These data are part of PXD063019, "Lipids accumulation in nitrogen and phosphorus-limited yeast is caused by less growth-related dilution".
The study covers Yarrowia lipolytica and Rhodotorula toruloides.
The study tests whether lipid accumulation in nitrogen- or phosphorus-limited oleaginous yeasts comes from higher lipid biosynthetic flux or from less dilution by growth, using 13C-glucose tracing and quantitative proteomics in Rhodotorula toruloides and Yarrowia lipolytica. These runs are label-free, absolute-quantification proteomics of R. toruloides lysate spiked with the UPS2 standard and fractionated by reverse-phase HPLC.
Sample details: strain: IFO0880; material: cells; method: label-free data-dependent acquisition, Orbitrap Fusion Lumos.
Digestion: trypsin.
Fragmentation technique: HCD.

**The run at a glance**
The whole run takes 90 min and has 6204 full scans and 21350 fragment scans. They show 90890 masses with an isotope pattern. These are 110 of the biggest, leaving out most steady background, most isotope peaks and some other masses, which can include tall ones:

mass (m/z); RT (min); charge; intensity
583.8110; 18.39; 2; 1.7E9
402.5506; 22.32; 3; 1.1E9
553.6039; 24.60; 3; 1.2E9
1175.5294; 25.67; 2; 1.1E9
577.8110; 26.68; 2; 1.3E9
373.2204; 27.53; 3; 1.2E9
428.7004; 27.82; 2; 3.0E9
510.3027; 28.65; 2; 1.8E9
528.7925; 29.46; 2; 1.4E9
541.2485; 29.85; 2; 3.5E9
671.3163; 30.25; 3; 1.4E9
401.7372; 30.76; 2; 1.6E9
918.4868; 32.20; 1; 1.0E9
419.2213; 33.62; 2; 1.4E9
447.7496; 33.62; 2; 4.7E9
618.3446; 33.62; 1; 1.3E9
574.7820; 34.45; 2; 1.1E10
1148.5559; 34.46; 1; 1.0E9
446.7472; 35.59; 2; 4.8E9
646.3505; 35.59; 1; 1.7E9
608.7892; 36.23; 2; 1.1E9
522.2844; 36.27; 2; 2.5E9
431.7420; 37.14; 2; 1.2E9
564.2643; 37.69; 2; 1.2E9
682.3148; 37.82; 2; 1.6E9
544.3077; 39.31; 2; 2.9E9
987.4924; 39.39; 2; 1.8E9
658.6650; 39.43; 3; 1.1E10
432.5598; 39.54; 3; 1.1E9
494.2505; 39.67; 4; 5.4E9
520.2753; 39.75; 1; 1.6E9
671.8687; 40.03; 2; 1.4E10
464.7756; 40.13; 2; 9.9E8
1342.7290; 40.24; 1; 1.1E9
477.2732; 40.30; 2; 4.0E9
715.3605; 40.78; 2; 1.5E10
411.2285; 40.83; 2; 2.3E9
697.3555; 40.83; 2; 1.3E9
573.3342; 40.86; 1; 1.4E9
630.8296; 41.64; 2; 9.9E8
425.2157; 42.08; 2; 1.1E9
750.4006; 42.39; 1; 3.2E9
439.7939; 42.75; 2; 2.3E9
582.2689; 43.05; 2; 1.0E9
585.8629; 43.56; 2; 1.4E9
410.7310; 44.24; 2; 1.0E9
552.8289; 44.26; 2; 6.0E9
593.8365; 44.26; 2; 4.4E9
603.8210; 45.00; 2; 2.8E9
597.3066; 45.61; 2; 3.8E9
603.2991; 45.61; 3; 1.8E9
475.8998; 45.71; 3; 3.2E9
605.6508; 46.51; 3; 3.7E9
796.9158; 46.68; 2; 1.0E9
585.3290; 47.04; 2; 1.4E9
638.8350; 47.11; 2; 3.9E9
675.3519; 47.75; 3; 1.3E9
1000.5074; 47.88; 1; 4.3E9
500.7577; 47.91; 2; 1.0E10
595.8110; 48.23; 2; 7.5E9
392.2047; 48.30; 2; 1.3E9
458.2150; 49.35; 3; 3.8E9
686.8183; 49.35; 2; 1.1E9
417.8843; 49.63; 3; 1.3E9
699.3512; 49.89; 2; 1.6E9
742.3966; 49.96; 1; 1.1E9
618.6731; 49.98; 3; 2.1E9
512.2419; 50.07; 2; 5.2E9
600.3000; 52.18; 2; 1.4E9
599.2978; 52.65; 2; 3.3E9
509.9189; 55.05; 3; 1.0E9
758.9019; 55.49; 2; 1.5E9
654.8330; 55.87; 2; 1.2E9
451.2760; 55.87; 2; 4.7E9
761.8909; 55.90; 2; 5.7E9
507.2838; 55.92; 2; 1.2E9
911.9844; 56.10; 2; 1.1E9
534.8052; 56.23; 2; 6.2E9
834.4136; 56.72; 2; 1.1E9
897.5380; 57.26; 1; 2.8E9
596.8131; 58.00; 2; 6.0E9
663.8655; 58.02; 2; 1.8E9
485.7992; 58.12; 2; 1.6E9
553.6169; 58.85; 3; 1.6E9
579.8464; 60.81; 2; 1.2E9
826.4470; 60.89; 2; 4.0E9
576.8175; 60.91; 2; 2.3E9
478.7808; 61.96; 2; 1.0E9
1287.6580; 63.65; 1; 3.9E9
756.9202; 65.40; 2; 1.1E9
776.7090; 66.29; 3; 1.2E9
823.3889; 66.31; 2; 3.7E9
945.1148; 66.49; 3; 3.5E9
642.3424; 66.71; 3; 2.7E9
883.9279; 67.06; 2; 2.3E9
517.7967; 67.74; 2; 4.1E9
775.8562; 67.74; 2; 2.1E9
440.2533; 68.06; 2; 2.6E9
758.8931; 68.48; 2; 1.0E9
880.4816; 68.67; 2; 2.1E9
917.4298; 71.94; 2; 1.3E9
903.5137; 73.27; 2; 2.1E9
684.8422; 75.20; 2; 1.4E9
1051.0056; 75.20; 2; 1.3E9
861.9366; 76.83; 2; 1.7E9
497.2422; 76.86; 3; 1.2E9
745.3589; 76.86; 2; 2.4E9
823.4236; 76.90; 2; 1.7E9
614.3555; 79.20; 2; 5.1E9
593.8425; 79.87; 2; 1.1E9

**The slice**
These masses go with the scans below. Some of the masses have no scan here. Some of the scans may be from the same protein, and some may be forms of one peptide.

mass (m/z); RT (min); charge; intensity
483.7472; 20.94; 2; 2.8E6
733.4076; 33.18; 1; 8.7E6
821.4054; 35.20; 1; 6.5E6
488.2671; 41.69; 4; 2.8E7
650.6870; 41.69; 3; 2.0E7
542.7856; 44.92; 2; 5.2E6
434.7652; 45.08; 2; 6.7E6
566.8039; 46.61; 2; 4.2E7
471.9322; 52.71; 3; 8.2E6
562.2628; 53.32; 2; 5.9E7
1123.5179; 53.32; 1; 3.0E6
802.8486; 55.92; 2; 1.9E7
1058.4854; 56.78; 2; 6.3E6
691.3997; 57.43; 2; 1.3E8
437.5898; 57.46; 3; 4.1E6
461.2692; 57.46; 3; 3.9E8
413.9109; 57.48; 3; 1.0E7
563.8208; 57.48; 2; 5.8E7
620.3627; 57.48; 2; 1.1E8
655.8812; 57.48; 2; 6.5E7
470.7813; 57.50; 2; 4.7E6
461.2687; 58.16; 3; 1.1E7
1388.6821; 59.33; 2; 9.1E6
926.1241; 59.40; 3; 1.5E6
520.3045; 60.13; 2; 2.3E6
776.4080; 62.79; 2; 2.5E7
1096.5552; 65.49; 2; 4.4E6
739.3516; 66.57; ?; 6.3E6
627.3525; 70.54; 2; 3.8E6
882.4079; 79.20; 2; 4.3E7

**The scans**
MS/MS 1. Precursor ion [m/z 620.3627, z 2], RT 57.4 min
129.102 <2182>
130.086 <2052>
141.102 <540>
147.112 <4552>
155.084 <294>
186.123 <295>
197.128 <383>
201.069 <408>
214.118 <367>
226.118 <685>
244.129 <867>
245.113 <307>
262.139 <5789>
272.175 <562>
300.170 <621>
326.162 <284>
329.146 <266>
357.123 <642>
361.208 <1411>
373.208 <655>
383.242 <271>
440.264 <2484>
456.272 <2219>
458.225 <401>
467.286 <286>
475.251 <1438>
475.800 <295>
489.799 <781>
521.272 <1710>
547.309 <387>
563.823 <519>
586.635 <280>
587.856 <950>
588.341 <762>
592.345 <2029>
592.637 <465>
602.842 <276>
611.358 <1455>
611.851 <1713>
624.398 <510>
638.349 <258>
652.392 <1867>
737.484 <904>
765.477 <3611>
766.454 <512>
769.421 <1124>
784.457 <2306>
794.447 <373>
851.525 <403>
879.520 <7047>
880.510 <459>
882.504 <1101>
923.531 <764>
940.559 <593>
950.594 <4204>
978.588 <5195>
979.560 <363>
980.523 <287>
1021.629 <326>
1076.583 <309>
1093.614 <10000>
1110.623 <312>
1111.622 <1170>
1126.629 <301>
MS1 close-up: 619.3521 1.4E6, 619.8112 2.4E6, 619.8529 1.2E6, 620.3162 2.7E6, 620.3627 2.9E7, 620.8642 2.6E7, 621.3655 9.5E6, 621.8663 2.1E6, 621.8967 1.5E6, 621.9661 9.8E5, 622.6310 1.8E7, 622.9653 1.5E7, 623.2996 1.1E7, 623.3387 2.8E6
Fragment matches: 147.112 = y1 +K, 262.139 = y2 +D, 361.208 = y3 +V, 475.251 = y4 +N, 784.457 = y7 +PVI, 940.559 = y8 +R, 1126.629 = y9 +W, 563.823 = y9++, 300.170 = b2 +LW, 456.272 = b3 +R, 652.392 = b5 +PV, 765.477 = b6 +I, 383.242 = b6++, 879.520 = b7 +N, 440.264 = b7++, 978.588 = b8 +V, 489.799 = b8++, 1093.614 = b9 +D, 547.309 = b9++, 129.102 = y1-H2O, 130.086 = y1-NH3, 244.129 = y2-H2O, 245.113 = y2-NH3, 458.225 = y4-NH3, 923.531 = y8-NH3, 1076.583 = b9-NH3, 272.175 = a2, 624.398 = a5, 737.484 = a6, 851.525 = a7, 950.594 = a8, 611.358 = prec-H2O++, 611.851 = prec-NH3++, 186.123 = int. NV-CO, 197.128 = int. PV, 214.118 = int. NV, 329.146 = int. NVD, 638.349 = int. PVINVD
Putative peptide: LWRPVINVDK
Reliability: 99%
Competing matches: none found

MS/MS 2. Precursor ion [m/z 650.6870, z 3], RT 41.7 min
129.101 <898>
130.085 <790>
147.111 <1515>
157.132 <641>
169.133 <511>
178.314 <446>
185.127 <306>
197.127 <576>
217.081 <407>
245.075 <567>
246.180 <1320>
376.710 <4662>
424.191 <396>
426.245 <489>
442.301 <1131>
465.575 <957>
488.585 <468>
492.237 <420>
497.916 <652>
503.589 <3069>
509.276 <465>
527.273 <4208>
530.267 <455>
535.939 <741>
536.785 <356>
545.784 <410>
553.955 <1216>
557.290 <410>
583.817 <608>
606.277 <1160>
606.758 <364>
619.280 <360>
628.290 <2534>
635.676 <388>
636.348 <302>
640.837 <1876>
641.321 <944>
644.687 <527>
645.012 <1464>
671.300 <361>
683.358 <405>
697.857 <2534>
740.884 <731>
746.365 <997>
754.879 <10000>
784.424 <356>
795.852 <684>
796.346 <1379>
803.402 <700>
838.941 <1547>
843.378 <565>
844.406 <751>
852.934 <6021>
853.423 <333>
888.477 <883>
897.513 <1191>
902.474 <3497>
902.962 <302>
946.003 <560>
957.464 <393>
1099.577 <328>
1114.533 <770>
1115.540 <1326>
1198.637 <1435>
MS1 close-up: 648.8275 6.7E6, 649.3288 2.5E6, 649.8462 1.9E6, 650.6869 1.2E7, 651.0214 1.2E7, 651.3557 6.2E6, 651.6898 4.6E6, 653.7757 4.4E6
Fragment matches: 147.111 = y1 +K, 246.180 = y2 +V, 442.301 = y4 +PV, 784.424 = y7 +NNN, 897.513 = y8 +L, 1099.577 = y10 +SD, 1198.637 = y11 +V, 376.710 = b7++, 426.245 = b8++ +V, 527.273 = b10++ +SD, 583.817 = b11++ +L, 640.837 = b12++ +N, 697.857 = b13++ +N, 754.879 = b14++ +N, 803.402 = b15++ +P, 852.934 = b16++ +V, 902.474 = b17++ +V, 129.101 = y1-H2O, 130.085 = y1-NH3, 888.477 = y17-H2O++, 746.365 = b14-NH3++, 644.687 = prec-H2O+++, 645.012 = prec-NH3+++, 169.133 = int. PV-CO, 197.127 = int. PV
Putative peptide: RRPGVADVSDLNNNPVVK
Reliability: 99%
Competing matches: none found

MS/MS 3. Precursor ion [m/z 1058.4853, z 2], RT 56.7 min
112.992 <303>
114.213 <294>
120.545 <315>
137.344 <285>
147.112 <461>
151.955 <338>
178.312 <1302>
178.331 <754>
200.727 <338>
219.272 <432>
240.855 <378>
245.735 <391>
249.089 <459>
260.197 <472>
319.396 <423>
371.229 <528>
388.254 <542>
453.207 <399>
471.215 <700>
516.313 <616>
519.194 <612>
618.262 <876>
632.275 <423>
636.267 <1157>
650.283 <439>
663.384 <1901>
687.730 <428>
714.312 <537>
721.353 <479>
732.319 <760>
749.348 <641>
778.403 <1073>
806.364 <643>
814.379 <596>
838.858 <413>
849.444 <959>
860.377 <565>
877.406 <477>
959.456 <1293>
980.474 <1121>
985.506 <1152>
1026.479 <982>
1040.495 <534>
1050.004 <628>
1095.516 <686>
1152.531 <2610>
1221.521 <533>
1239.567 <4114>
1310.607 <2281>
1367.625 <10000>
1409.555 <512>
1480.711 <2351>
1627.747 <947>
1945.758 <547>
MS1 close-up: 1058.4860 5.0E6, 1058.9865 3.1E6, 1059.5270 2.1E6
Fragment matches: 147.112 = y1 +K, 260.197 = y2 +I, 388.254 = y3 +Q, 516.313 = y4 +Q, 663.384 = y5 +F, 778.403 = y6 +D, 849.444 = y7 +A, 980.474 = y8 +M, 1095.516 = y9 +D, 1152.531 = y10 +G, 1239.567 = y11 +S, 1310.607 = y12 +A, 1367.625 = y13 +G, 1480.711 = y14 +I, 1627.747 = y15 +M(+15.99), 814.379 = y15++, 636.267 = b6, 749.348 = b7 +I, 806.364 = b8 +G, 877.406 = b9 +A, 371.229 = y3-NH3, 471.215 = b5-H2O, 618.262 = b6-H2O, 732.319 = b7-NH3, 860.377 = b9-NH3, 721.353 = a7, 249.089 = int. TM(+15.99)
Putative peptide: VSNSTM(+15.99)IGASGDMADFQQIK
Reliability: 99%
Competing matches: none found

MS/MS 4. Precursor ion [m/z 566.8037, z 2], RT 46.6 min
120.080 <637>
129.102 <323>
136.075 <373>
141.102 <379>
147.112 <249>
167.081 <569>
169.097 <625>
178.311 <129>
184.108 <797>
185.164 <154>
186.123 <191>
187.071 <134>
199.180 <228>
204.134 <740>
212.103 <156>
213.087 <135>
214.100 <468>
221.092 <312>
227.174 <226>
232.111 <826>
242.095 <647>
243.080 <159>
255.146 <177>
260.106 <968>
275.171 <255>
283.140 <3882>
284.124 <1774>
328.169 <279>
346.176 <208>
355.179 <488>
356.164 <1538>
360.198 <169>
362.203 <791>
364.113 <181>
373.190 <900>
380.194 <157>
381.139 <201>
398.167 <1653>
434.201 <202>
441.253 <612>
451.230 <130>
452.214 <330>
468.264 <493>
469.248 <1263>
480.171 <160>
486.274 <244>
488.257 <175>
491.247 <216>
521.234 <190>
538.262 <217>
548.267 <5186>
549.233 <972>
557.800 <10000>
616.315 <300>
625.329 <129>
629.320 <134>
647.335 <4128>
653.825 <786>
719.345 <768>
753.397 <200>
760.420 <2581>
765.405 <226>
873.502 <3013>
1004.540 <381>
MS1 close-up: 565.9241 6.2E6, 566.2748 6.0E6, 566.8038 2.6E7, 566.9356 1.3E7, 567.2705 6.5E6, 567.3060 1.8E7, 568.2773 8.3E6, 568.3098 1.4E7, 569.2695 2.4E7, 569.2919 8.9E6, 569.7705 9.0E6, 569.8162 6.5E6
Fragment matches: 147.112 = y1 +K, 204.134 = y2 +G, 275.171 = y3 +A, 362.203 = y4 +S, 491.247 = y5 +E, 548.267 = y6 +G, 647.335 = y7 +V, 760.420 = y8 +L, 873.502 = y9 +L, 1004.540 = y10 +M, 260.106 = b2 +QM, 373.190 = b3 +L, 486.274 = b4 +L, 129.102 = y1-H2O, 186.123 = y2-H2O, 629.320 = y7-H2O, 242.095 = b2-H2O, 243.080 = b2-NH3, 355.179 = b3-H2O, 356.164 = b3-NH3, 468.264 = b4-H2O, 469.248 = b4-NH3, 753.397 = b7-H2O, 232.111 = a2, 557.800 = prec-H2O++, 187.071 = int. GE, 199.180 = int. LL-CO, 227.174 = int. LL
Putative peptide: QMLLVGESAGK
Reliability: 99%
Competing matches: none found

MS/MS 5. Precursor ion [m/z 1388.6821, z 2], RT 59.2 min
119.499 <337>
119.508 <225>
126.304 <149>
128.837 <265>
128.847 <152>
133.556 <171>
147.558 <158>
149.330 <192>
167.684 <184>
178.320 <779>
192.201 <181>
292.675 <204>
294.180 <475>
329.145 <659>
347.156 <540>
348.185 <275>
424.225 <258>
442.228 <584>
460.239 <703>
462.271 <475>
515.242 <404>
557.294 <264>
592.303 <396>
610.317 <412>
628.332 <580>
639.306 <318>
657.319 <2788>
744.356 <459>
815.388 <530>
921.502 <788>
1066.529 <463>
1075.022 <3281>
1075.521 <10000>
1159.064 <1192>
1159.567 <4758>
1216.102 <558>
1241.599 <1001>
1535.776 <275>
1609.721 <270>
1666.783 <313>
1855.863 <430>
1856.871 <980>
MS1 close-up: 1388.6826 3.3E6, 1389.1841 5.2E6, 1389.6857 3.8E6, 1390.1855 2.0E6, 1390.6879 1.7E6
Fragment matches: 348.185 = y3 +SNK, 657.319 = y6 +PPD, 744.356 = y7 +S, 815.388 = y8 +A, 1241.599 = y12, 1855.863 = y18, 1075.022 = y21++ +PPV, 1159.064 = y23++ +PA, 347.156 = b4, 460.239 = b5 +L, 557.294 = b6 +P, 628.332 = b7 +A, 921.502 = b10 +PPV, 1535.776 = b16, 639.306 = y6-H2O, 329.145 = b4-H2O, 442.228 = b5-H2O, 610.317 = b7-H2O, 294.180 = int. PPV, 462.271 = int. PAPPV
Putative peptide: STSALPAPPVPSSQSQPSLEASPPDSNK
Reliability: 90%
Competing matches: none found

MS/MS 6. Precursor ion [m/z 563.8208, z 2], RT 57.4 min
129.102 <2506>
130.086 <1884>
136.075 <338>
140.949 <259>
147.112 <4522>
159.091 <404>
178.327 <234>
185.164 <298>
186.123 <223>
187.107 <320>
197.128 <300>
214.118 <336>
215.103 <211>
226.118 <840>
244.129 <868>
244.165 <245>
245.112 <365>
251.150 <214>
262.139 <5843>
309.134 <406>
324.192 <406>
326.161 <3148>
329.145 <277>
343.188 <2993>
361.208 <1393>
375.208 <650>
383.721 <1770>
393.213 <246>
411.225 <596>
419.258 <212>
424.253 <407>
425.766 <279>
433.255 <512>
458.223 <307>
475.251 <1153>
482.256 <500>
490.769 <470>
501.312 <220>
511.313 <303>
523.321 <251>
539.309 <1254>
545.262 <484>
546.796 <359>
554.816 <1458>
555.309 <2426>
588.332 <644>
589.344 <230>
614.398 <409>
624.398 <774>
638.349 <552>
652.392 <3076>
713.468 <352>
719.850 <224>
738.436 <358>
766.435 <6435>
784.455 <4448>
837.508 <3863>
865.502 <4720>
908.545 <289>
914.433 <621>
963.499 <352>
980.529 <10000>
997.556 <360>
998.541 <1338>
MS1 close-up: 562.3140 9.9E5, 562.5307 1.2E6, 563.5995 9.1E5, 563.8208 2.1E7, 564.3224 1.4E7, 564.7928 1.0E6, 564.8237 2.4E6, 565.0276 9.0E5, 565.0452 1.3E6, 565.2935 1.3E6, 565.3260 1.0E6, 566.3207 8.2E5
Relative to scan 1, the neutral mass is about 113.08 Da lighter. The two peak together, so the shorter may have broken off the longer in the ion source. The peaks in common include that scan's y1, y2, y3, y4 and y7. Moved by the same mass, divided by the ion's charge: scan 1's b3 to 343.188 (b2 here), b5 to 539.309 (b4 here), b6 to 652.392 (b5 here), b7 to 766.435 (b6 here), b7++ to 383.721 (b6++ here).
Fragment matches: 147.112 = y1 +K, 262.139 = y2 +D, 361.208 = y3 +V, 475.251 = y4 +N, 588.332 = y5 +I, 784.455 = y7 +PV, 343.188 = b2 +WR, 539.309 = b4 +PV, 652.392 = b5 +I, 766.435 = b6 +N, 383.721 = b6++, 865.502 = b7 +V, 433.255 = b7++, 980.529 = b8 +D, 490.769 = b8++, 129.102 = y1-H2O, 130.086 = y1-NH3, 244.129 = y2-H2O, 245.112 = y2-NH3, 458.223 = y4-NH3, 326.161 = b2-NH3, 375.208 = b6-NH3++, 424.253 = b7-H2O++, 963.499 = b8-NH3, 482.256 = b8-NH3++, 511.313 = a4, 624.398 = a5, 738.436 = a6, 837.508 = a7, 554.816 = prec-H2O++, 555.309 = prec-NH3++, 186.123 = int. NV-CO, 187.107 = int. VD-CO, 197.128 = int. PV, 214.118 = int. NV, 215.103 = int. VD, 329.145 = int. NVD, 523.321 = int. PVINV, 638.349 = int. PVINVD, 159.091 = imm(W)
Putative peptide: WRPVINVDK
Reliability: 99%
Competing matches: none found

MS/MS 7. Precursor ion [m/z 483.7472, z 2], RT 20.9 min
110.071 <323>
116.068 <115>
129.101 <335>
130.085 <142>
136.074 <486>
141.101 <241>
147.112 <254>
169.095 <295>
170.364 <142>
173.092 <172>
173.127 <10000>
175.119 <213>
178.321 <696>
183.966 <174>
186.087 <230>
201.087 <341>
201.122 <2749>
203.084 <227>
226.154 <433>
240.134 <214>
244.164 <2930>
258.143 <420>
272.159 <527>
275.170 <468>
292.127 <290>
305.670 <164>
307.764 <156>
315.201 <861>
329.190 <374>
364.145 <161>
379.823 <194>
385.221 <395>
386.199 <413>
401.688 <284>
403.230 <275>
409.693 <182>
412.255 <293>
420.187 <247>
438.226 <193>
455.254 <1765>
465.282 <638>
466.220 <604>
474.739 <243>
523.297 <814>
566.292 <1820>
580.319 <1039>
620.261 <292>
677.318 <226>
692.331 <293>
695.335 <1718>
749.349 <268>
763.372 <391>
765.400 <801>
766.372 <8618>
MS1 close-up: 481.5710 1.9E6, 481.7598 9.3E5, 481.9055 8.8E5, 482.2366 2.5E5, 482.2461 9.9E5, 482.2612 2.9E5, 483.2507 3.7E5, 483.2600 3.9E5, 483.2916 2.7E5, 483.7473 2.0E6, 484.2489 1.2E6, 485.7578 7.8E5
Fragment matches: 147.112 = y1 +K, 275.170 = y2 +Q, 403.230 = y3 +Q, 566.292 = y4 +Y, 695.335 = y5 +E, 766.372 = y6 +A, 201.122 = b2 +SL, 272.159 = b3 +A, 692.331 = b6 +EYQ, 129.101 = y1-H2O, 130.085 = y1-NH3, 258.143 = y2-NH3, 385.221 = y3-H2O, 386.199 = y3-NH3, 677.318 = y5-H2O, 749.349 = y6-NH3, 173.127 = a2, 244.164 = a3, 474.739 = prec-H2O++, 173.092 = int. AE-CO, 201.087 = int. AE, 292.127 = int. YQ, 420.187 = int. YQQ, 136.074 = imm(Y)
Putative peptide: SLAEYQQK
Reliability: 99%
Competing matches: none found

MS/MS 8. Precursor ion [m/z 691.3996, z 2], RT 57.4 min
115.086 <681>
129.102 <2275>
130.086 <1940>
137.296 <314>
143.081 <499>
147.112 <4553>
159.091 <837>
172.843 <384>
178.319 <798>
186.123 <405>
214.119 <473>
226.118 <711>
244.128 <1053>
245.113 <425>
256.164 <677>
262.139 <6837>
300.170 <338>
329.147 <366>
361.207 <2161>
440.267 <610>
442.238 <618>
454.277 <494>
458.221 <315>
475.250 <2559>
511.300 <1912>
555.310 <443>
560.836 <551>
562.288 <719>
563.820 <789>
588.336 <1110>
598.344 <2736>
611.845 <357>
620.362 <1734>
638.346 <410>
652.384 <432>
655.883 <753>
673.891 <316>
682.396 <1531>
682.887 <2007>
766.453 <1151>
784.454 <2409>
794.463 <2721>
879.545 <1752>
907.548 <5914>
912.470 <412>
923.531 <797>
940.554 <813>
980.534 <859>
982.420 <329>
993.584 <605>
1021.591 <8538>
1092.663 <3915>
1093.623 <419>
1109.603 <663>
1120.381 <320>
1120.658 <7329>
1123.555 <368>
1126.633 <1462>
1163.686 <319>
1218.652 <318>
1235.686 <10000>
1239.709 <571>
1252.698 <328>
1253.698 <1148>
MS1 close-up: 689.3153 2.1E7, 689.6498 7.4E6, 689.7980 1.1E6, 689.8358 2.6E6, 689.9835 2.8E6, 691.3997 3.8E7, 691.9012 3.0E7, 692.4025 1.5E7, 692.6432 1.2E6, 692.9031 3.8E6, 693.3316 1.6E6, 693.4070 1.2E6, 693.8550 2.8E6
Against scan 1, the neutral mass is about 142.07 Da heavier. The peaks in common include scan 1's y1, y2, y3, y4, y7, y8, y9 and y9++. Moved by the same mass, divided by the ion's charge: that scan's b3 to 598.344 (b5 here), b5 to 794.463 (b7 here), b6 to 907.548 (b8 here), b6++ to 454.277 (b8++ here), b7 to 1021.591 (b9 here).
Fragment matches: 147.112 = y1 +K, 262.139 = y2 +D, 361.207 = y3 +V, 475.250 = y4 +N, 588.336 = y5 +I, 784.454 = y7 +PV, 940.554 = y8 +R, 1126.633 = y9 +W, 563.820 = y9++, 1239.709 = y10 +L, 620.362 = y10++, 655.883 = y11++ +A, 143.081 = b2 +AA, 256.164 = b3 +L, 598.344 = b5 +WR, 794.463 = b7 +PV, 907.548 = b8 +I, 454.277 = b8++, 1021.591 = b9 +N, 511.300 = b9++, 1120.658 = b10 +V, 560.836 = b10++, 1235.686 = b11 +D, 129.102 = y1-H2O, 130.086 = y1-NH3, 244.128 = y2-H2O, 245.113 = y2-NH3, 458.221 = y4-NH3, 923.531 = y8-NH3, 1109.603 = y9-NH3, 555.310 = y9-NH3++, 611.845 = y10-NH3++, 1218.652 = b11-NH3, 115.086 = a2, 1092.663 = a10, 682.396 = prec-H2O++, 682.887 = prec-NH3++, 186.123 = int. NV-CO, 214.119 = int. NV, 300.170 = int. LW, 329.147 = int. NVD, 638.346 = int. PVINVD, 159.091 = imm(W)
Putative peptide: AALWRPVINVDK
Reliability: 99%
Competing matches: none found

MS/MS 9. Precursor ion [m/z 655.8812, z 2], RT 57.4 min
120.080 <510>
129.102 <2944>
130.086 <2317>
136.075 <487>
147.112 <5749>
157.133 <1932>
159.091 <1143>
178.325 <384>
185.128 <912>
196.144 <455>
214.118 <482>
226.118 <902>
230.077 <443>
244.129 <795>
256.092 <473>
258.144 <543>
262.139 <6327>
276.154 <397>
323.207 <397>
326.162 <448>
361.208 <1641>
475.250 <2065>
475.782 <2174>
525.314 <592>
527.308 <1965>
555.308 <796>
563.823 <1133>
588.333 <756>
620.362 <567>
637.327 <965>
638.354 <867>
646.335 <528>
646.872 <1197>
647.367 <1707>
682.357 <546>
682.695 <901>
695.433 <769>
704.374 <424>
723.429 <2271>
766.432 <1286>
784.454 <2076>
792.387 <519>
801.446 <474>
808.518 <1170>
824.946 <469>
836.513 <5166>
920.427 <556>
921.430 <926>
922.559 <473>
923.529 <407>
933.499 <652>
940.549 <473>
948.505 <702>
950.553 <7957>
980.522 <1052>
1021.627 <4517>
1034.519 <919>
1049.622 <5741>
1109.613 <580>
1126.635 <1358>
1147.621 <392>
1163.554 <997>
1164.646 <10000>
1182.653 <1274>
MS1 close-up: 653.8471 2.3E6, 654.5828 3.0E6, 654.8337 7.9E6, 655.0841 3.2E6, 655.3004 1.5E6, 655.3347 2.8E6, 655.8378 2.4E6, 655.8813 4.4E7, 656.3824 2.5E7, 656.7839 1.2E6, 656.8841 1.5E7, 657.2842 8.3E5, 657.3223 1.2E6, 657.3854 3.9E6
Compared with scan 8, this peptide measures about 71.04 Da lighter. Shared peaks include that scan's y3, y4, y5, y7, y8, y9, y9++ and y10++. Shifted by that mass: scan 8's b3 to 185.128 (b2 here), b5 to 527.308 (b4 here), b7 to 723.429 (b6 here), b8 to 836.513 (b7 here), b9 to 950.553 (b8 here).
Fragment matches: 147.112 = y1 +K, 262.139 = y2 +D, 361.208 = y3 +V, 475.250 = y4 +N, 588.333 = y5 +I, 784.454 = y7 +PV, 940.549 = y8 +R, 1126.635 = y9 +W, 563.823 = y9++, 620.362 = y10++ +L, 185.128 = b2 +AL, 527.308 = b4 +WR, 723.429 = b6 +PV, 836.513 = b7 +I, 950.553 = b8 +N, 475.782 = b8++, 1049.622 = b9 +V, 525.314 = b9++, 1164.646 = b10 +D, 129.102 = y1-H2O, 130.086 = y1-NH3, 244.129 = y2-H2O, 923.529 = y8-NH3, 1109.613 = y9-NH3, 555.308 = y9-NH3++, 1147.621 = b10-NH3, 157.133 = a2, 695.433 = a6, 808.518 = a7, 922.559 = a8, 1021.627 = a9, 646.872 = prec-H2O++, 647.367 = prec-NH3++, 214.118 = int. NV, 638.354 = int. PVINVD, 159.091 = imm(W)
Putative peptide: ALWRPVINVDK
Reliability: 99%
Competing matches: none found

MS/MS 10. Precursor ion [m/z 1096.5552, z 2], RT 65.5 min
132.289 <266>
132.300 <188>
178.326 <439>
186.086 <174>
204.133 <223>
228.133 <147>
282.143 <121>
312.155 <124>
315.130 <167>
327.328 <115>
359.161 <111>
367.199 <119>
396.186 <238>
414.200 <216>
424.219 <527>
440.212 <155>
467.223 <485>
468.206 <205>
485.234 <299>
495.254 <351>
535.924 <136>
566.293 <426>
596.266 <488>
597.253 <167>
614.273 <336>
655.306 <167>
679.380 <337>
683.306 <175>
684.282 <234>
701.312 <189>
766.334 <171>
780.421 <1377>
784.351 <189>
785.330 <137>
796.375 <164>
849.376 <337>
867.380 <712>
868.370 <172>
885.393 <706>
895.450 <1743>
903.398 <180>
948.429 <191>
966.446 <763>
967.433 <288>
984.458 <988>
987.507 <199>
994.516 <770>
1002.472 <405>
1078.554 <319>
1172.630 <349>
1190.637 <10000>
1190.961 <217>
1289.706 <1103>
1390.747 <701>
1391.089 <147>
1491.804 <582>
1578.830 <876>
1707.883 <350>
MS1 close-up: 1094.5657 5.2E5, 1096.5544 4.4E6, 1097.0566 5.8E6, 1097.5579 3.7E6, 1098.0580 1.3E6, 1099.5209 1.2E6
Fragment matches: 204.133 = y2 +GK, 367.199 = y3 +Y, 424.219 = y4 +G, 495.254 = y5 +A, 566.293 = y6 +A, 679.380 = y7 +L, 780.421 = y8 +T, 895.450 = y9 +D, 994.516 = y10 +V, 1190.637 = y12 +PV, 1289.706 = y13 +V, 1390.747 = y14 +T, 1491.804 = y15 +T, 1578.830 = y16 +S, 1707.883 = y17 +E, 414.200 = b4, 485.234 = b5 +A, 614.273 = b6 +E, 701.312 = b7 +S, 903.398 = b9 +TT, 1002.472 = b10 +V, 1172.630 = y12-H2O, 282.143 = b3-H2O, 396.186 = b4-H2O, 467.223 = b5-H2O, 468.206 = b5-NH3, 596.266 = b6-H2O, 597.253 = b6-NH3, 683.306 = b7-H2O, 684.282 = b7-NH3, 784.351 = b8-H2O, 785.330 = b8-NH3, 885.393 = b9-H2O, 984.458 = b10-H2O, 186.086 = int. NA, 228.133 = int. LN, 315.130 = int. NAE
Putative peptide: EGLNAESTTVPVVDTLAAGYGK
Reliability: 99%
Competing matches: none found

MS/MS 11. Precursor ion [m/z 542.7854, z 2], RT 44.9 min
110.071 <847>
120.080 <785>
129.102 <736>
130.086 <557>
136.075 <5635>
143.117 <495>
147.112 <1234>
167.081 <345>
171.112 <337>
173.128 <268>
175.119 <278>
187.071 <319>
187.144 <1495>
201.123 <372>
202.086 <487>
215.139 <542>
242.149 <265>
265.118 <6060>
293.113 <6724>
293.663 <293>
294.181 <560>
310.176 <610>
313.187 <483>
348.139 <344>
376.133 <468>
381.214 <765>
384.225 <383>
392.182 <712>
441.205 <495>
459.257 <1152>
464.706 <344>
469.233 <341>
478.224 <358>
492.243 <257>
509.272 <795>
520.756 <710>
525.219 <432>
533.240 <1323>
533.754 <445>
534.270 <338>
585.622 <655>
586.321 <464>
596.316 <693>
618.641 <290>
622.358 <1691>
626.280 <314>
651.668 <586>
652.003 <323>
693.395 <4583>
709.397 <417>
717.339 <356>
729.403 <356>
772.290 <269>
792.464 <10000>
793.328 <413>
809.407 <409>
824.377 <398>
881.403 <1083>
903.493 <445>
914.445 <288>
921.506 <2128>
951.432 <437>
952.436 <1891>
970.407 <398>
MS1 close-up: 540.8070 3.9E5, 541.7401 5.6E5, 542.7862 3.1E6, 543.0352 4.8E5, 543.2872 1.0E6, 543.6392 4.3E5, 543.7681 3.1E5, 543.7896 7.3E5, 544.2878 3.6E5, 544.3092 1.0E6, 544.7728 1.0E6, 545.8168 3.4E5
Fragment matches: 147.112 = y1 +K, 310.176 = y2 +Y, 381.214 = y3 +A, 509.272 = y4 +Q, 622.358 = y5 +L, 693.395 = y6 +A, 792.464 = y7 +V, 921.506 = y8 +E, 293.113 = b2 +YE, 392.182 = b3 +V, 129.102 = y1-H2O, 130.086 = y1-NH3, 492.243 = y4-NH3, 903.493 = y8-H2O, 265.118 = a2, 534.270 = prec-NH3++, 143.117 = int. VA-CO, 171.112 = int. VA, 242.149 = int. LQ, 313.187 = int. ALQ, 384.225 = int. ALQA, 136.075 = imm(Y)
Putative peptide: YEVALQAYK
Reliability: 99%
Competing matches: none found

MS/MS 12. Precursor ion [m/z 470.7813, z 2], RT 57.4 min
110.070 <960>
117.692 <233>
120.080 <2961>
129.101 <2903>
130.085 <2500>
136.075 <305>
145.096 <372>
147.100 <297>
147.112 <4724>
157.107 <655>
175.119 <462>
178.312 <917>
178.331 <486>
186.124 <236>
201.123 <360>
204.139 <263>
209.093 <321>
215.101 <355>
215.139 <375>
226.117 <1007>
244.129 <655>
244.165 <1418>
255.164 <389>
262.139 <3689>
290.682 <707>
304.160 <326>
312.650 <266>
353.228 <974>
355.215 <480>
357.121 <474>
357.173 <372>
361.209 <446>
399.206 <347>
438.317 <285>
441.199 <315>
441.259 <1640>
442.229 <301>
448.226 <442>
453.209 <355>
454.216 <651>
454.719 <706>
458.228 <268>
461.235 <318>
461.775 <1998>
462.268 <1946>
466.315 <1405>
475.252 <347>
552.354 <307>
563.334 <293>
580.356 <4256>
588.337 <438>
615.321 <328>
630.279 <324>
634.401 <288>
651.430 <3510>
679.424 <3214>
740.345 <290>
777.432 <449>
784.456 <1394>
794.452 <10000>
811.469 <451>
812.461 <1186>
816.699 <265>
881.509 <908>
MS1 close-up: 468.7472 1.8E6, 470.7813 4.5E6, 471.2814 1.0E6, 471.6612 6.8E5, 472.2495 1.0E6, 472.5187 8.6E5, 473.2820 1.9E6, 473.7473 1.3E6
Against scan 6, the neutral mass is about 186.08 Da lighter. The two peak together, so the shorter may have broken off the longer in the ion source. Shared peaks include scan 6's y1, y2, y3, y4, y5 and y7. Moved by the same mass, divided by the ion's charge: scan 6's b4 to 353.228 (b3 here), b5 to 466.315 (b4 here), b6 to 580.356 (b5 here), b6++ to 290.682 (b5++ here), b7 to 679.424 (b6 here).
Fragment matches: 147.112 = y1 +K, 262.139 = y2 +D, 361.209 = y3 +V, 475.252 = y4 +N, 588.337 = y5 +I, 784.456 = y7 +PV, 353.228 = b3 +RPV, 466.315 = b4 +I, 580.356 = b5 +N, 290.682 = b5++, 679.424 = b6 +V, 794.452 = b7 +D, 129.101 = y1-H2O, 130.085 = y1-NH3, 244.129 = y2-H2O, 458.228 = y4-NH3, 563.334 = b5-NH3, 777.432 = b7-NH3, 438.317 = a4, 651.430 = a6, 461.775 = prec-H2O++, 462.268 = prec-NH3++, 215.101 = int. VD, 442.229 = int. INVD
Putative peptide: RPVINVDK
Reliability: 99%
Competing matches: none found

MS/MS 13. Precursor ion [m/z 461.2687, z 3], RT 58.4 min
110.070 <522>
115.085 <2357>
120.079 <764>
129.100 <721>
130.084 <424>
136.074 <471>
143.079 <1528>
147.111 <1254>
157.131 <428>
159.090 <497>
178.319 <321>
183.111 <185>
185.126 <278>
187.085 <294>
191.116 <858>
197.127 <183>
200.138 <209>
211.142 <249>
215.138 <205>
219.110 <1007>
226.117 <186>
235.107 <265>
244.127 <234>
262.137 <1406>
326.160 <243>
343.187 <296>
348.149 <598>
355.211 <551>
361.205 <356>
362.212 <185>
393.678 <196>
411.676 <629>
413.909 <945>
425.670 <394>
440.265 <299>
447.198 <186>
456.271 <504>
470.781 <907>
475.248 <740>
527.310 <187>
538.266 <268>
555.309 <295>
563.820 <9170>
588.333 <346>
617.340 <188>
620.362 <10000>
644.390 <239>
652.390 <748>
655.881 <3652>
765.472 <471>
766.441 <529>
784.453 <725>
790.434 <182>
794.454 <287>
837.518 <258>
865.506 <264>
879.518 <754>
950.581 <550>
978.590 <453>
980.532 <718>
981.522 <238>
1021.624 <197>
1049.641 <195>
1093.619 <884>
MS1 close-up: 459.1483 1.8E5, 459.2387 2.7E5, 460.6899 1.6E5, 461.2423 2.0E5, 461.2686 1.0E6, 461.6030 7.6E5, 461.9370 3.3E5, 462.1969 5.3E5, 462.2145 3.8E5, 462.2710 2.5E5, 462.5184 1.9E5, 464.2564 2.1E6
The same neutral mass as scan 8, in a different charge state. Shared peaks include scan 8's y2, y3, y4, y5, y7, y9++, y10++ and y11++.
Fragment matches: 147.111 = y1 +K, 262.137 = y2 +D, 361.205 = y3 +V, 475.248 = y4 +N, 588.333 = y5 +I, 784.453 = y7 +PV, 470.781 = y8++ +R, 563.820 = y9++ +W, 620.362 = y10++ +L, 413.909 = y10+++, 655.881 = y11++ +A, 143.079 = b2 +AA, 794.454 = b7, 129.100 = y1-H2O, 130.084 = y1-NH3, 244.127 = y2-H2O, 766.441 = y7-H2O, 555.309 = y9-NH3++, 115.085 = a2, 157.131 = int. AL-CO, 185.126 = int. AL, 197.127 = int. PV, 343.187 = int. WR, 456.271 = int. LWR, 527.310 = int. ALWR, 159.090 = imm(W)
Putative peptide: AALWRPVINVDK
Reliability: 99%
Competing matches: none found

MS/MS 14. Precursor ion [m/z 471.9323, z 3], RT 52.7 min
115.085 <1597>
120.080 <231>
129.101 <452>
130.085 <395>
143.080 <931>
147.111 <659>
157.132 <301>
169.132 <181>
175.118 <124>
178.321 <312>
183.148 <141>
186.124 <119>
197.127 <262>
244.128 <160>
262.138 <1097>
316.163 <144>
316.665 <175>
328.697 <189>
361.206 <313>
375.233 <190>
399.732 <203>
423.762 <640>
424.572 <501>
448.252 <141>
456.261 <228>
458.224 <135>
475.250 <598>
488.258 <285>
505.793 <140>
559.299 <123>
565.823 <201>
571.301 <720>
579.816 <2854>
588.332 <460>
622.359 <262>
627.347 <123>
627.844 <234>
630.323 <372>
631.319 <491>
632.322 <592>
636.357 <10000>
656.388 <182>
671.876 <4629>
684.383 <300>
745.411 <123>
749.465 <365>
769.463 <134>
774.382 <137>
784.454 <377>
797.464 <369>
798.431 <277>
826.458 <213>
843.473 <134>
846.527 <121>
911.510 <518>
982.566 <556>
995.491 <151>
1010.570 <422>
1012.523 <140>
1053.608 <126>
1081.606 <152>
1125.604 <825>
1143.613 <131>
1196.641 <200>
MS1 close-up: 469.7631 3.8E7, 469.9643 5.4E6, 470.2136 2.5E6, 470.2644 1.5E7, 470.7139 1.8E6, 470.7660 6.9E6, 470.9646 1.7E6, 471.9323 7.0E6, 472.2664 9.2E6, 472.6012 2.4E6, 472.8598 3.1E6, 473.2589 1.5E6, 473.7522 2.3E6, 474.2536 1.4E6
Against scan 8, the neutral mass is about 31.99 Da heavier. The peaks in common include that scan's b2, y1, y2, y3, y4, y5 and y7. Shifted by that mass, divided by the ion's charge: scan 8's b7 to 826.458, y9++ to 579.816, y10++ to 636.357, y11++ to 671.876.
Fragment matches: 147.111 = y1 +K, 262.138 = y2 +D, 361.206 = y3 +V, 475.250 = y4 +N, 588.332 = y5 +I, 784.454 = y7 +PV, 579.816 = y9++ +W(+31.99)R, 636.357 = y10++ +L, 424.572 = y10+++, 671.876 = y11++ +A, 448.252 = y11+++, 143.080 = b2 +AA, 826.458 = b7, 129.101 = y1-H2O, 130.085 = y1-NH3, 244.128 = y2-H2O, 458.224 = y4-NH3, 571.301 = y5-NH3, 627.347 = y10-H2O++, 627.844 = y10-NH3++, 115.085 = a2, 169.132 = int. PV-CO, 197.127 = int. PV, 488.258 = int. LW(+31.99)R, 559.299 = int. ALW(+31.99)R
Putative peptide: AALW(+31.99)RPVINVDK
Reliability: 90%
Competing matches: none found

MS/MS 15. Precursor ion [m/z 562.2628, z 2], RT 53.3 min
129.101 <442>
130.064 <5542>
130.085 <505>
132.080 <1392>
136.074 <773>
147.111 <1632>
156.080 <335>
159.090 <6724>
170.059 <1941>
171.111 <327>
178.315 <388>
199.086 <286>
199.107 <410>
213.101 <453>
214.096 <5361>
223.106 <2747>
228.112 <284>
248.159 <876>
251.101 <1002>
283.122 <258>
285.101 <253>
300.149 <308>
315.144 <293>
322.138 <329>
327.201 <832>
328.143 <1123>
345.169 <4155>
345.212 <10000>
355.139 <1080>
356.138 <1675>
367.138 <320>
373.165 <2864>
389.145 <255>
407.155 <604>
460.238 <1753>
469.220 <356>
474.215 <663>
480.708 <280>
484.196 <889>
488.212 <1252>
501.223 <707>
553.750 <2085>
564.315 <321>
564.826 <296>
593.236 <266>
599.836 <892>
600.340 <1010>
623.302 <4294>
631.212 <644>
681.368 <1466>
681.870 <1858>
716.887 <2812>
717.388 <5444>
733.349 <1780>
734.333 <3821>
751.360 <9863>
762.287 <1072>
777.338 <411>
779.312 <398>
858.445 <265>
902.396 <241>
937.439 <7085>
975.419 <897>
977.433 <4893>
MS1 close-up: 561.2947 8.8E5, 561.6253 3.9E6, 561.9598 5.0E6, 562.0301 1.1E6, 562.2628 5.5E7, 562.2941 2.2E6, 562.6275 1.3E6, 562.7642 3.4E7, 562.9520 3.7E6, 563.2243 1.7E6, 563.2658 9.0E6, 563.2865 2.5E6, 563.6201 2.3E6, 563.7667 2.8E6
Fragment matches: 147.111 = y1 +K, 248.159 = y2 +T, 345.212 = y3 +P, 460.238 = y4 +D, 623.302 = y5 +Y, 751.360 = y6 +Q, 937.439 = y7 +W, 469.220 = y7++, 373.165 = b2 +WW, 501.223 = b3 +Q, 779.312 = b5 +YD, 129.101 = y1-H2O, 130.085 = y1-NH3, 327.201 = y3-H2O, 733.349 = y6-H2O, 734.333 = y6-NH3, 484.196 = b3-NH3, 762.287 = b5-NH3, 345.169 = a2, 553.750 = prec-NH3++, 171.111 = int. PT-CO, 199.107 = int. PT, 315.144 = int. WQ, 407.155 = int. QYD, 593.236 = int. WQYD, 136.074 = imm(Y), 159.090 = imm(W)
Putative peptide: WWQYDPTK
Reliability: 99%
Competing matches: none found

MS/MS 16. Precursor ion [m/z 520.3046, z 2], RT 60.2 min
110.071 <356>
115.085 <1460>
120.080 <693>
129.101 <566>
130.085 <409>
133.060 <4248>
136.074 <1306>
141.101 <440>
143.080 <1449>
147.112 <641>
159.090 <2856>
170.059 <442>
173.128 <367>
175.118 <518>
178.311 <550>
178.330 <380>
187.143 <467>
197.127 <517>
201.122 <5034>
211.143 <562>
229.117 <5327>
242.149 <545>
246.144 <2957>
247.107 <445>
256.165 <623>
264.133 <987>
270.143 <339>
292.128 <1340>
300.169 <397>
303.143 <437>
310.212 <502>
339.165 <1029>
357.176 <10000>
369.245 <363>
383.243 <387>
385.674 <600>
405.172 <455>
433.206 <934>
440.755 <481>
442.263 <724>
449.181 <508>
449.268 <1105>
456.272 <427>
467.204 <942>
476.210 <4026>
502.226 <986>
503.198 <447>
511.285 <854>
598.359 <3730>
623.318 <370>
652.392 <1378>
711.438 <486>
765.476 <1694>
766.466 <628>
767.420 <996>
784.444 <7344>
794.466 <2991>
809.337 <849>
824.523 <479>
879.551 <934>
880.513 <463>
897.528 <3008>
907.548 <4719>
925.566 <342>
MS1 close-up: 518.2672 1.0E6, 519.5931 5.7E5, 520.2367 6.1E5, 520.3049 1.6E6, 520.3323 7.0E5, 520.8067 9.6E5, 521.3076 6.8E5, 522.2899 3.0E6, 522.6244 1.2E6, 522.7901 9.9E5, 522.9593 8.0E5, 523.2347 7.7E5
Relative to scan 13, this peptide measures about 342.19 Da lighter. Recurring here: that scan's b2 and b7. Moved by the same mass, divided by the ion's charge: that scan's y4 to 133.060 (y1 here), y5 to 246.144 (y2 here), y7 to 442.263 (y4 here), y10++ to 449.268 (y7++ here).
Fragment matches: 133.060 = y1 +N, 246.144 = y2 +I, 442.263 = y4 +PV, 598.359 = y5 +R, 784.444 = y6 +W, 897.528 = y7 +L, 449.268 = y7++, 143.080 = b2 +AA, 256.165 = b3 +L, 794.466 = b7, 907.548 = b8 +I, 229.117 = y2-NH3, 767.420 = y6-NH3, 440.755 = y7-NH3++, 115.085 = a2, 766.466 = a7, 879.551 = a8, 197.127 = int. PV, 300.169 = int. LW, 310.212 = int. PVI, 456.272 = int. LWR, 159.090 = imm(W)
Putative peptide: AALWRPVIN
Reliability: 99%
Competing matches: none found

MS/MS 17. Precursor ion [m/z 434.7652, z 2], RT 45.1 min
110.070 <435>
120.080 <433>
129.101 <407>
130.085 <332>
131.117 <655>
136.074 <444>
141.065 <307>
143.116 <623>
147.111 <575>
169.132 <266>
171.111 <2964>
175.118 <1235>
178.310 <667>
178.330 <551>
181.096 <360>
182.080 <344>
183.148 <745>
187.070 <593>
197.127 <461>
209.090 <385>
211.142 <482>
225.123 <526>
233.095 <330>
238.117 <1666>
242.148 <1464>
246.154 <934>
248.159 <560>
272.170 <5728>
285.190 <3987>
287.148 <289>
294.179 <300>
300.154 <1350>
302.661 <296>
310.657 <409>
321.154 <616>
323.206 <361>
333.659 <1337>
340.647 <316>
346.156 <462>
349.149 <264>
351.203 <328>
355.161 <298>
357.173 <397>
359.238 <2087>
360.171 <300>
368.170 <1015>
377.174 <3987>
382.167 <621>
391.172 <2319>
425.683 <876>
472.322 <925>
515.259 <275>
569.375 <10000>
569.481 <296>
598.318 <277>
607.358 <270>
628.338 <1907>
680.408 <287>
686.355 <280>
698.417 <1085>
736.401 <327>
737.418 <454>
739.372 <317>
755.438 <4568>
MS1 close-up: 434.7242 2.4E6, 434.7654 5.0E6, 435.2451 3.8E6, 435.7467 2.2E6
Fragment matches: 175.118 = y1 +R, 246.154 = y2 +A, 359.238 = y3 +L, 472.322 = y4 +I, 569.375 = y5 +P, 285.190 = y5++, 698.417 = y6 +E, 755.438 = y7 +G, 171.111 = b2 +LG, 300.154 = b3 +E, 680.408 = y6-H2O, 143.116 = a2, 183.148 = int. PI-CO, 187.070 = int. GE, 211.142 = int. PI
Putative peptide: LGEPILAR
Reliability: 99%
Competing matches: none found

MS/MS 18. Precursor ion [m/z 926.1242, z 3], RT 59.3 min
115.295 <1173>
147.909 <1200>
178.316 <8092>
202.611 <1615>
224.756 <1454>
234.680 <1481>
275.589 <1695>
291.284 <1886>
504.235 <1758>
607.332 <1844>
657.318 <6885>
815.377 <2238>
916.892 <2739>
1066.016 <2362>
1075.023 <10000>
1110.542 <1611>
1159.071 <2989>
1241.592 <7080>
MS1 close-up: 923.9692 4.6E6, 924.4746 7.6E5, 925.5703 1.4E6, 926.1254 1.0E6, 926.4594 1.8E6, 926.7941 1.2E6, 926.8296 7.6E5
Same neutral mass as scan 5, at another charge and at about the same time. The peaks in common include scan 5's y6, y8, y12, y21++ and y23++.
Fragment matches: 657.318 = y6, 815.377 = y8 +AS, 1241.592 = y12, 1075.023 = y21++, 1110.542 = y22++ +A, 1159.071 = y23++ +P, 1066.016 = y21-H2O++
Putative peptide: STSALPAPPVPSSQSQPSLEASPPDSNK
Reliability: 60%
Competing matches: none found

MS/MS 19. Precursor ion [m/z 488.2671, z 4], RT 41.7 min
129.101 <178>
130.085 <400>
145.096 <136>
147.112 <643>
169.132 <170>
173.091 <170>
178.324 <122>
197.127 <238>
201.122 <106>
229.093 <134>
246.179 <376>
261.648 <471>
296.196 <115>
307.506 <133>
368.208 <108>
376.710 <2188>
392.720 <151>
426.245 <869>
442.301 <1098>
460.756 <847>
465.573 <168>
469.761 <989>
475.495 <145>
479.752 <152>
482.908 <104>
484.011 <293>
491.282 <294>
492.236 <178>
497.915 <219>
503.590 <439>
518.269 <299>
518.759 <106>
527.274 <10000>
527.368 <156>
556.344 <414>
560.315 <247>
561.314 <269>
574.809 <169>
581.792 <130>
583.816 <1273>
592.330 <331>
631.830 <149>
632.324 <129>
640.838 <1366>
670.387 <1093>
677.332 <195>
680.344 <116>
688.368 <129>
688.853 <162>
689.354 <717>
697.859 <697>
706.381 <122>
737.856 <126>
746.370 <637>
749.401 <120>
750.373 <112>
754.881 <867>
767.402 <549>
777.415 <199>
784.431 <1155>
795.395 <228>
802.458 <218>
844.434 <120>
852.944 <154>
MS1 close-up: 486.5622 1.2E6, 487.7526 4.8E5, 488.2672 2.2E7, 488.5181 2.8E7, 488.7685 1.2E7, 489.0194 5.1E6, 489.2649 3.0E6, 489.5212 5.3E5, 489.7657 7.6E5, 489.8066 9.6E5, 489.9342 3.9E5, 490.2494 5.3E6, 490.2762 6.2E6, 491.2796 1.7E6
The same neutral mass as scan 2, in a different charge state and at about the same time. The peaks in common include that scan's b12++, b13++, b14++, b16++, y1, y2, y4 and y7.
Fragment matches: 147.112 = y1 +K, 246.179 = y2 +V, 442.301 = y4 +PV, 556.344 = y5 +N, 670.387 = y6 +N, 784.431 = y7 +N, 392.720 = y7++, 376.710 = b7++, 426.245 = b8++ +V, 469.761 = b9++ +S, 527.274 = b10++ +D, 583.816 = b11++ +L, 640.838 = b12++ +N, 697.859 = b13++ +N, 465.573 = b13+++, 754.881 = b14++ +N, 503.590 = b14+++, 852.944 = b16++ +PV, 129.101 = y1-H2O, 130.085 = y1-NH3, 767.402 = y7-NH3, 460.756 = b9-H2O++, 518.269 = b10-H2O++, 518.759 = b10-NH3++, 574.809 = b11-H2O++, 631.830 = b12-H2O++, 632.324 = b12-NH3++, 688.853 = b13-H2O++, 746.370 = b14-NH3++, 844.434 = b16-NH3++, 484.011 = prec-NH3++++, 169.132 = int. PV-CO, 197.127 = int. PV, 229.093 = int. NN, 296.196 = int. PVV
Putative peptide: RRPGVADVSDLNNNPVVK
Reliability: 99%
Competing matches: none found

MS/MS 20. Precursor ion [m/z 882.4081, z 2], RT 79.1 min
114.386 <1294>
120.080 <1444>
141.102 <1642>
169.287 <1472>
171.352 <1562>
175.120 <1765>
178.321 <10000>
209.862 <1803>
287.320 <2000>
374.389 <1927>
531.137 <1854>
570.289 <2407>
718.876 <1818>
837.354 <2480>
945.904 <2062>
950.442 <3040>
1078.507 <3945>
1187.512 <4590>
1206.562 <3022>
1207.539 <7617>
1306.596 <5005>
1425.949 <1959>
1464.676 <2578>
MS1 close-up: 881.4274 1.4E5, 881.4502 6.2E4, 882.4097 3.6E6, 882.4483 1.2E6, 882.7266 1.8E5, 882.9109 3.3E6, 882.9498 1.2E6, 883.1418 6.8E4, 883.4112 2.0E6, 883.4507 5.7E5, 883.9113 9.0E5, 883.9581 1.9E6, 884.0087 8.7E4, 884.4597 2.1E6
Fragment matches: 175.120 = y1 +R, 837.354 = y7, 950.442 = y8 +I, 1078.507 = y9 +Q, 1207.539 = y10 +E, 1306.596 = y11 +V, 1464.676 = y13 +SA, 141.102 = a2
Putative peptide: APMSAVEQIAMEEMAR
Reliability: 90%
Competing matches: none found

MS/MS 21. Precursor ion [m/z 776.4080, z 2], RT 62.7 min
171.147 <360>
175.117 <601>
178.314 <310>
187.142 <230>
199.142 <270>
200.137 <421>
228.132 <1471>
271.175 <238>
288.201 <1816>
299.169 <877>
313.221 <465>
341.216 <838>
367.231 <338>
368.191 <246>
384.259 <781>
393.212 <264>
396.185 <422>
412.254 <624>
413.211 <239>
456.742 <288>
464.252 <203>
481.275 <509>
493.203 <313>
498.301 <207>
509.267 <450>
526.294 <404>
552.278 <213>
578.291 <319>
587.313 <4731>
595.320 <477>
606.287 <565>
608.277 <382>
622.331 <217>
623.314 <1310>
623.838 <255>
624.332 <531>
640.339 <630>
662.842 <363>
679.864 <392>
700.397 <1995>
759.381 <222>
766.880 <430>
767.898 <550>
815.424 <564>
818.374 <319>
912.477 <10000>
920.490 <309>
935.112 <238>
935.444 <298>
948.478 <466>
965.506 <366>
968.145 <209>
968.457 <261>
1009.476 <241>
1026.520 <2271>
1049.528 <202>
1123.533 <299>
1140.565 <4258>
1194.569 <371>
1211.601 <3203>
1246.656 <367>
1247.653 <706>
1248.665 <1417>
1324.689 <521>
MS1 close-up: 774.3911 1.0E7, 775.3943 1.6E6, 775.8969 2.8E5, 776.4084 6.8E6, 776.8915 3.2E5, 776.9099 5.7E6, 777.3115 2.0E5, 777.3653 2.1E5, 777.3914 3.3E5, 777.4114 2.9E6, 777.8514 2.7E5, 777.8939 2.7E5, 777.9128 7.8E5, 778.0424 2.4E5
Fragment matches: 175.117 = y1 +R, 288.201 = y2 +L, 587.313 = y5 +PSD, 700.397 = y6 +L, 815.424 = y7 +D, 912.477 = y8 +P, 456.742 = y8++, 1026.520 = y9 +N, 1140.565 = y10 +N, 1211.601 = y11 +A, 1324.689 = y12 +L, 662.842 = y12++, 228.132 = b3 +GGI, 341.216 = b4 +L, 412.254 = b5 +A, 526.294 = b6 +N, 640.339 = b7 +N, 965.506 = b10 +PDL, 271.175 = y2-NH3, 1009.476 = y9-NH3, 1123.533 = y10-NH3, 1194.569 = y11-NH3, 509.267 = b6-NH3, 622.331 = b7-H2O, 623.314 = b7-NH3, 948.478 = b10-NH3, 200.137 = a3, 313.221 = a4, 384.259 = a5, 498.301 = a6, 767.898 = prec-NH3++, 299.169 = int. LAN, 413.211 = int. LANN
Putative peptide: GGILANNPDLPSDLR
Reliability: 99%
Competing matches: none found

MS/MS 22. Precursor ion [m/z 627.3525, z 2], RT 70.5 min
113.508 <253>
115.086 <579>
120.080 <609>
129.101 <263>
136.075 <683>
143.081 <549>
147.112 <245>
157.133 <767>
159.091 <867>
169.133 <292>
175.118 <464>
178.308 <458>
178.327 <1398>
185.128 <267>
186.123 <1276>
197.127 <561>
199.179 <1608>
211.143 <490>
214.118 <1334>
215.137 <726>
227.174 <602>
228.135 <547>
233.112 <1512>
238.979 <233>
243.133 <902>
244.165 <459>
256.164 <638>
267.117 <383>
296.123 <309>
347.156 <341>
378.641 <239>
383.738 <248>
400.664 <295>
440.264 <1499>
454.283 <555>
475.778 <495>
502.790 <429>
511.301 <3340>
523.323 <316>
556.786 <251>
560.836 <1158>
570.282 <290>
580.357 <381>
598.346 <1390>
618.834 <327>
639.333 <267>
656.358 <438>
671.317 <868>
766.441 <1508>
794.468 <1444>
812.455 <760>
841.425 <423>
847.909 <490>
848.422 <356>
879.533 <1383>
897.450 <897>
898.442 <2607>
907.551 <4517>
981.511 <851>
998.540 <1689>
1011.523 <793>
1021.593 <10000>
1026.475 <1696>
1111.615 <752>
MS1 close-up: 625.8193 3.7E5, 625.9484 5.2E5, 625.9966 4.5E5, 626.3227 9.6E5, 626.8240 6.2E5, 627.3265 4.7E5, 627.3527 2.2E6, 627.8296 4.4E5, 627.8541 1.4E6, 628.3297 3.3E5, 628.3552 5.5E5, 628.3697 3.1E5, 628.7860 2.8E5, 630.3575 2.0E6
Compared with scan 13, the neutral mass is about 128.09 Da lighter. Recurring here: scan 13's b2 and b7. Moved by the same mass: that scan's y3 to 233.112 (y2 here), y4 to 347.156 (y3 here), y7 to 656.358 (y6 here).
Fragment matches: 233.112 = y2 +VD, 347.156 = y3 +N, 656.358 = y6 +PVI, 812.455 = y7 +R, 998.540 = y8 +W, 1111.615 = y9 +L, 143.081 = b2 +AA, 256.164 = b3 +L, 598.346 = b5 +WR, 794.468 = b7 +PV, 907.551 = b8 +I, 454.283 = b8++, 1021.593 = b9 +N, 511.301 = b9++, 560.836 = b10++ +V, 639.333 = y6-NH3, 981.511 = y8-NH3, 502.790 = b9-NH3++, 115.086 = a2, 618.834 = prec-NH3++, 157.133 = int. AL-CO, 169.133 = int. PV-CO, 185.128 = int. AL, 186.123 = int. NV-CO, 197.127 = int. PV, 214.118 = int. NV, 228.135 = int. IN, 523.323 = int. PVINV, 159.091 = imm(W)
Putative peptide: AALWRPVINVD
Reliability: 99%
Competing matches: none found

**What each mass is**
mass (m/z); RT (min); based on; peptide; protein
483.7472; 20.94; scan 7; SLAEYQQK; RHTO0S17e02410g1_1 (A0A061BMS3)
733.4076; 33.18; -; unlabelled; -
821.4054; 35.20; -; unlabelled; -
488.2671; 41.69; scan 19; RRPGVADVSDLNNNPVVK; SCD
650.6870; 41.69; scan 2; RRPGVADVSDLNNNPVVK; SCD
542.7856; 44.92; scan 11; YEVALQAYK; Exocyst complex component SEC5 (A0A0K3CJY4)
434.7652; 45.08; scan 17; LGEPILAR; Proteophosphoglycan ppg4 (A0A0K3CKL2)
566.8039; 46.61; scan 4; QMLLVGESAGK; DNA/RNA-binding protein Kin17 containing protein (A0A511KLQ5)
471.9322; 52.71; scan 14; AALW(+31.99)RPVINVDK; Large subunit ribosomal protein L27Ae (A0A511KA12)
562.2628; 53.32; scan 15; WWQYDPTK; SCD
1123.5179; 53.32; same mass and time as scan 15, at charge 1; WWQYDPTK; SCD
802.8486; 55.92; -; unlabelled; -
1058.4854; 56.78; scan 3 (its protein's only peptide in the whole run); VSNSTM(+15.99)IGASGDMADFQQIK; Proteasome subunit beta (A0A061AEQ6) (rests on one peptide)
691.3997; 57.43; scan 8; AALWRPVINVDK; Large subunit ribosomal protein L27Ae (A0A511KA12)
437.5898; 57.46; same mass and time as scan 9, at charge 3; ALWRPVINVDK; Large subunit ribosomal protein L27Ae (A0A511KA12)
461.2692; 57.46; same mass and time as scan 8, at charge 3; AALWRPVINVDK; Large subunit ribosomal protein L27Ae (A0A511KA12)
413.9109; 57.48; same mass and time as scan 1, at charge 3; LWRPVINVDK; Large subunit ribosomal protein L27Ae (A0A511KA12)
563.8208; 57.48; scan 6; WRPVINVDK; Large subunit ribosomal protein L27Ae (A0A511KA12)
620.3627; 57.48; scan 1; LWRPVINVDK; Large subunit ribosomal protein L27Ae (A0A511KA12)
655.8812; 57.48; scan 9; ALWRPVINVDK; Large subunit ribosomal protein L27Ae (A0A511KA12)
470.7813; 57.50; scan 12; RPVINVDK; Large subunit ribosomal protein L27Ae (A0A511KA12)
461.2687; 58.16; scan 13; AALWRPVINVDK; Large subunit ribosomal protein L27Ae (A0A511KA12)
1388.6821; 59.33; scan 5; STSALPAPPVPSSQSQPSLEASPPDSNK; Proteophosphoglycan ppg4 (A0A0K3CKL2)
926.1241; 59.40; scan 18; STSALPAPPVPSSQSQPSLEASPPDSNK (uncertain); Proteophosphoglycan ppg4 (A0A0K3CKL2), if the peptide is right
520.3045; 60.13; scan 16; AALWRPVIN; Large subunit ribosomal protein L27Ae (A0A511KA12)
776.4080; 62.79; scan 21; GGILANNPDLPSDLR; Exocyst complex component SEC5 (A0A0K3CJY4)
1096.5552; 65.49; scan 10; EGLNAESTTVPVVDTLAAGYGK; Large subunit ribosomal protein L27Ae (A0A511KA12)
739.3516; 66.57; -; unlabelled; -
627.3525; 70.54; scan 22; AALWRPVINVD; Large subunit ribosomal protein L27Ae (A0A511KA12)
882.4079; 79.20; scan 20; APMSAVEQIAMEEMAR; DNA/RNA-binding protein Kin17 containing protein (A0A511KLQ5)

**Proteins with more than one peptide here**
- Scans 1, 6, 8, 9, 10, 12, 13, 14, 16 and 22: 8 peptides of Large subunit ribosomal protein L27Ae (Rt10032_c03g1240, A0A511KA12). These scans cover residues 160-171 and 182-203 of its 241 residues.
- Scans 2, 15 and 19: 2 peptides of Delta-9 fatty acid desaturase (SCD, A0A191UMV5). These scans cover residues 214-231 and 332-339 of its 545 residues.
- Scans 4 and 20: 2 peptides of DNA/RNA-binding protein Kin17 containing protein (Rt10032_c12g4823, A0A511KLQ5). These scans cover residues 386-396 and 664-679 of its 685 residues.
- Scans 5 and 17: 2 peptides of Proteophosphoglycan ppg4 (FGENESH: predicted gene_10.181, A0A0K3CKL2). These scans cover residues 638-665 and 723-730 of its 1353 residues. Scan 18 may belong here too.
- Scans 11 and 21: 2 peptides of Exocyst complex component SEC5 (FGENESH: predicted gene_9.179, A0A0K3CJY4). These scans cover residues 150-164 and 309-317 of its 1025 residues.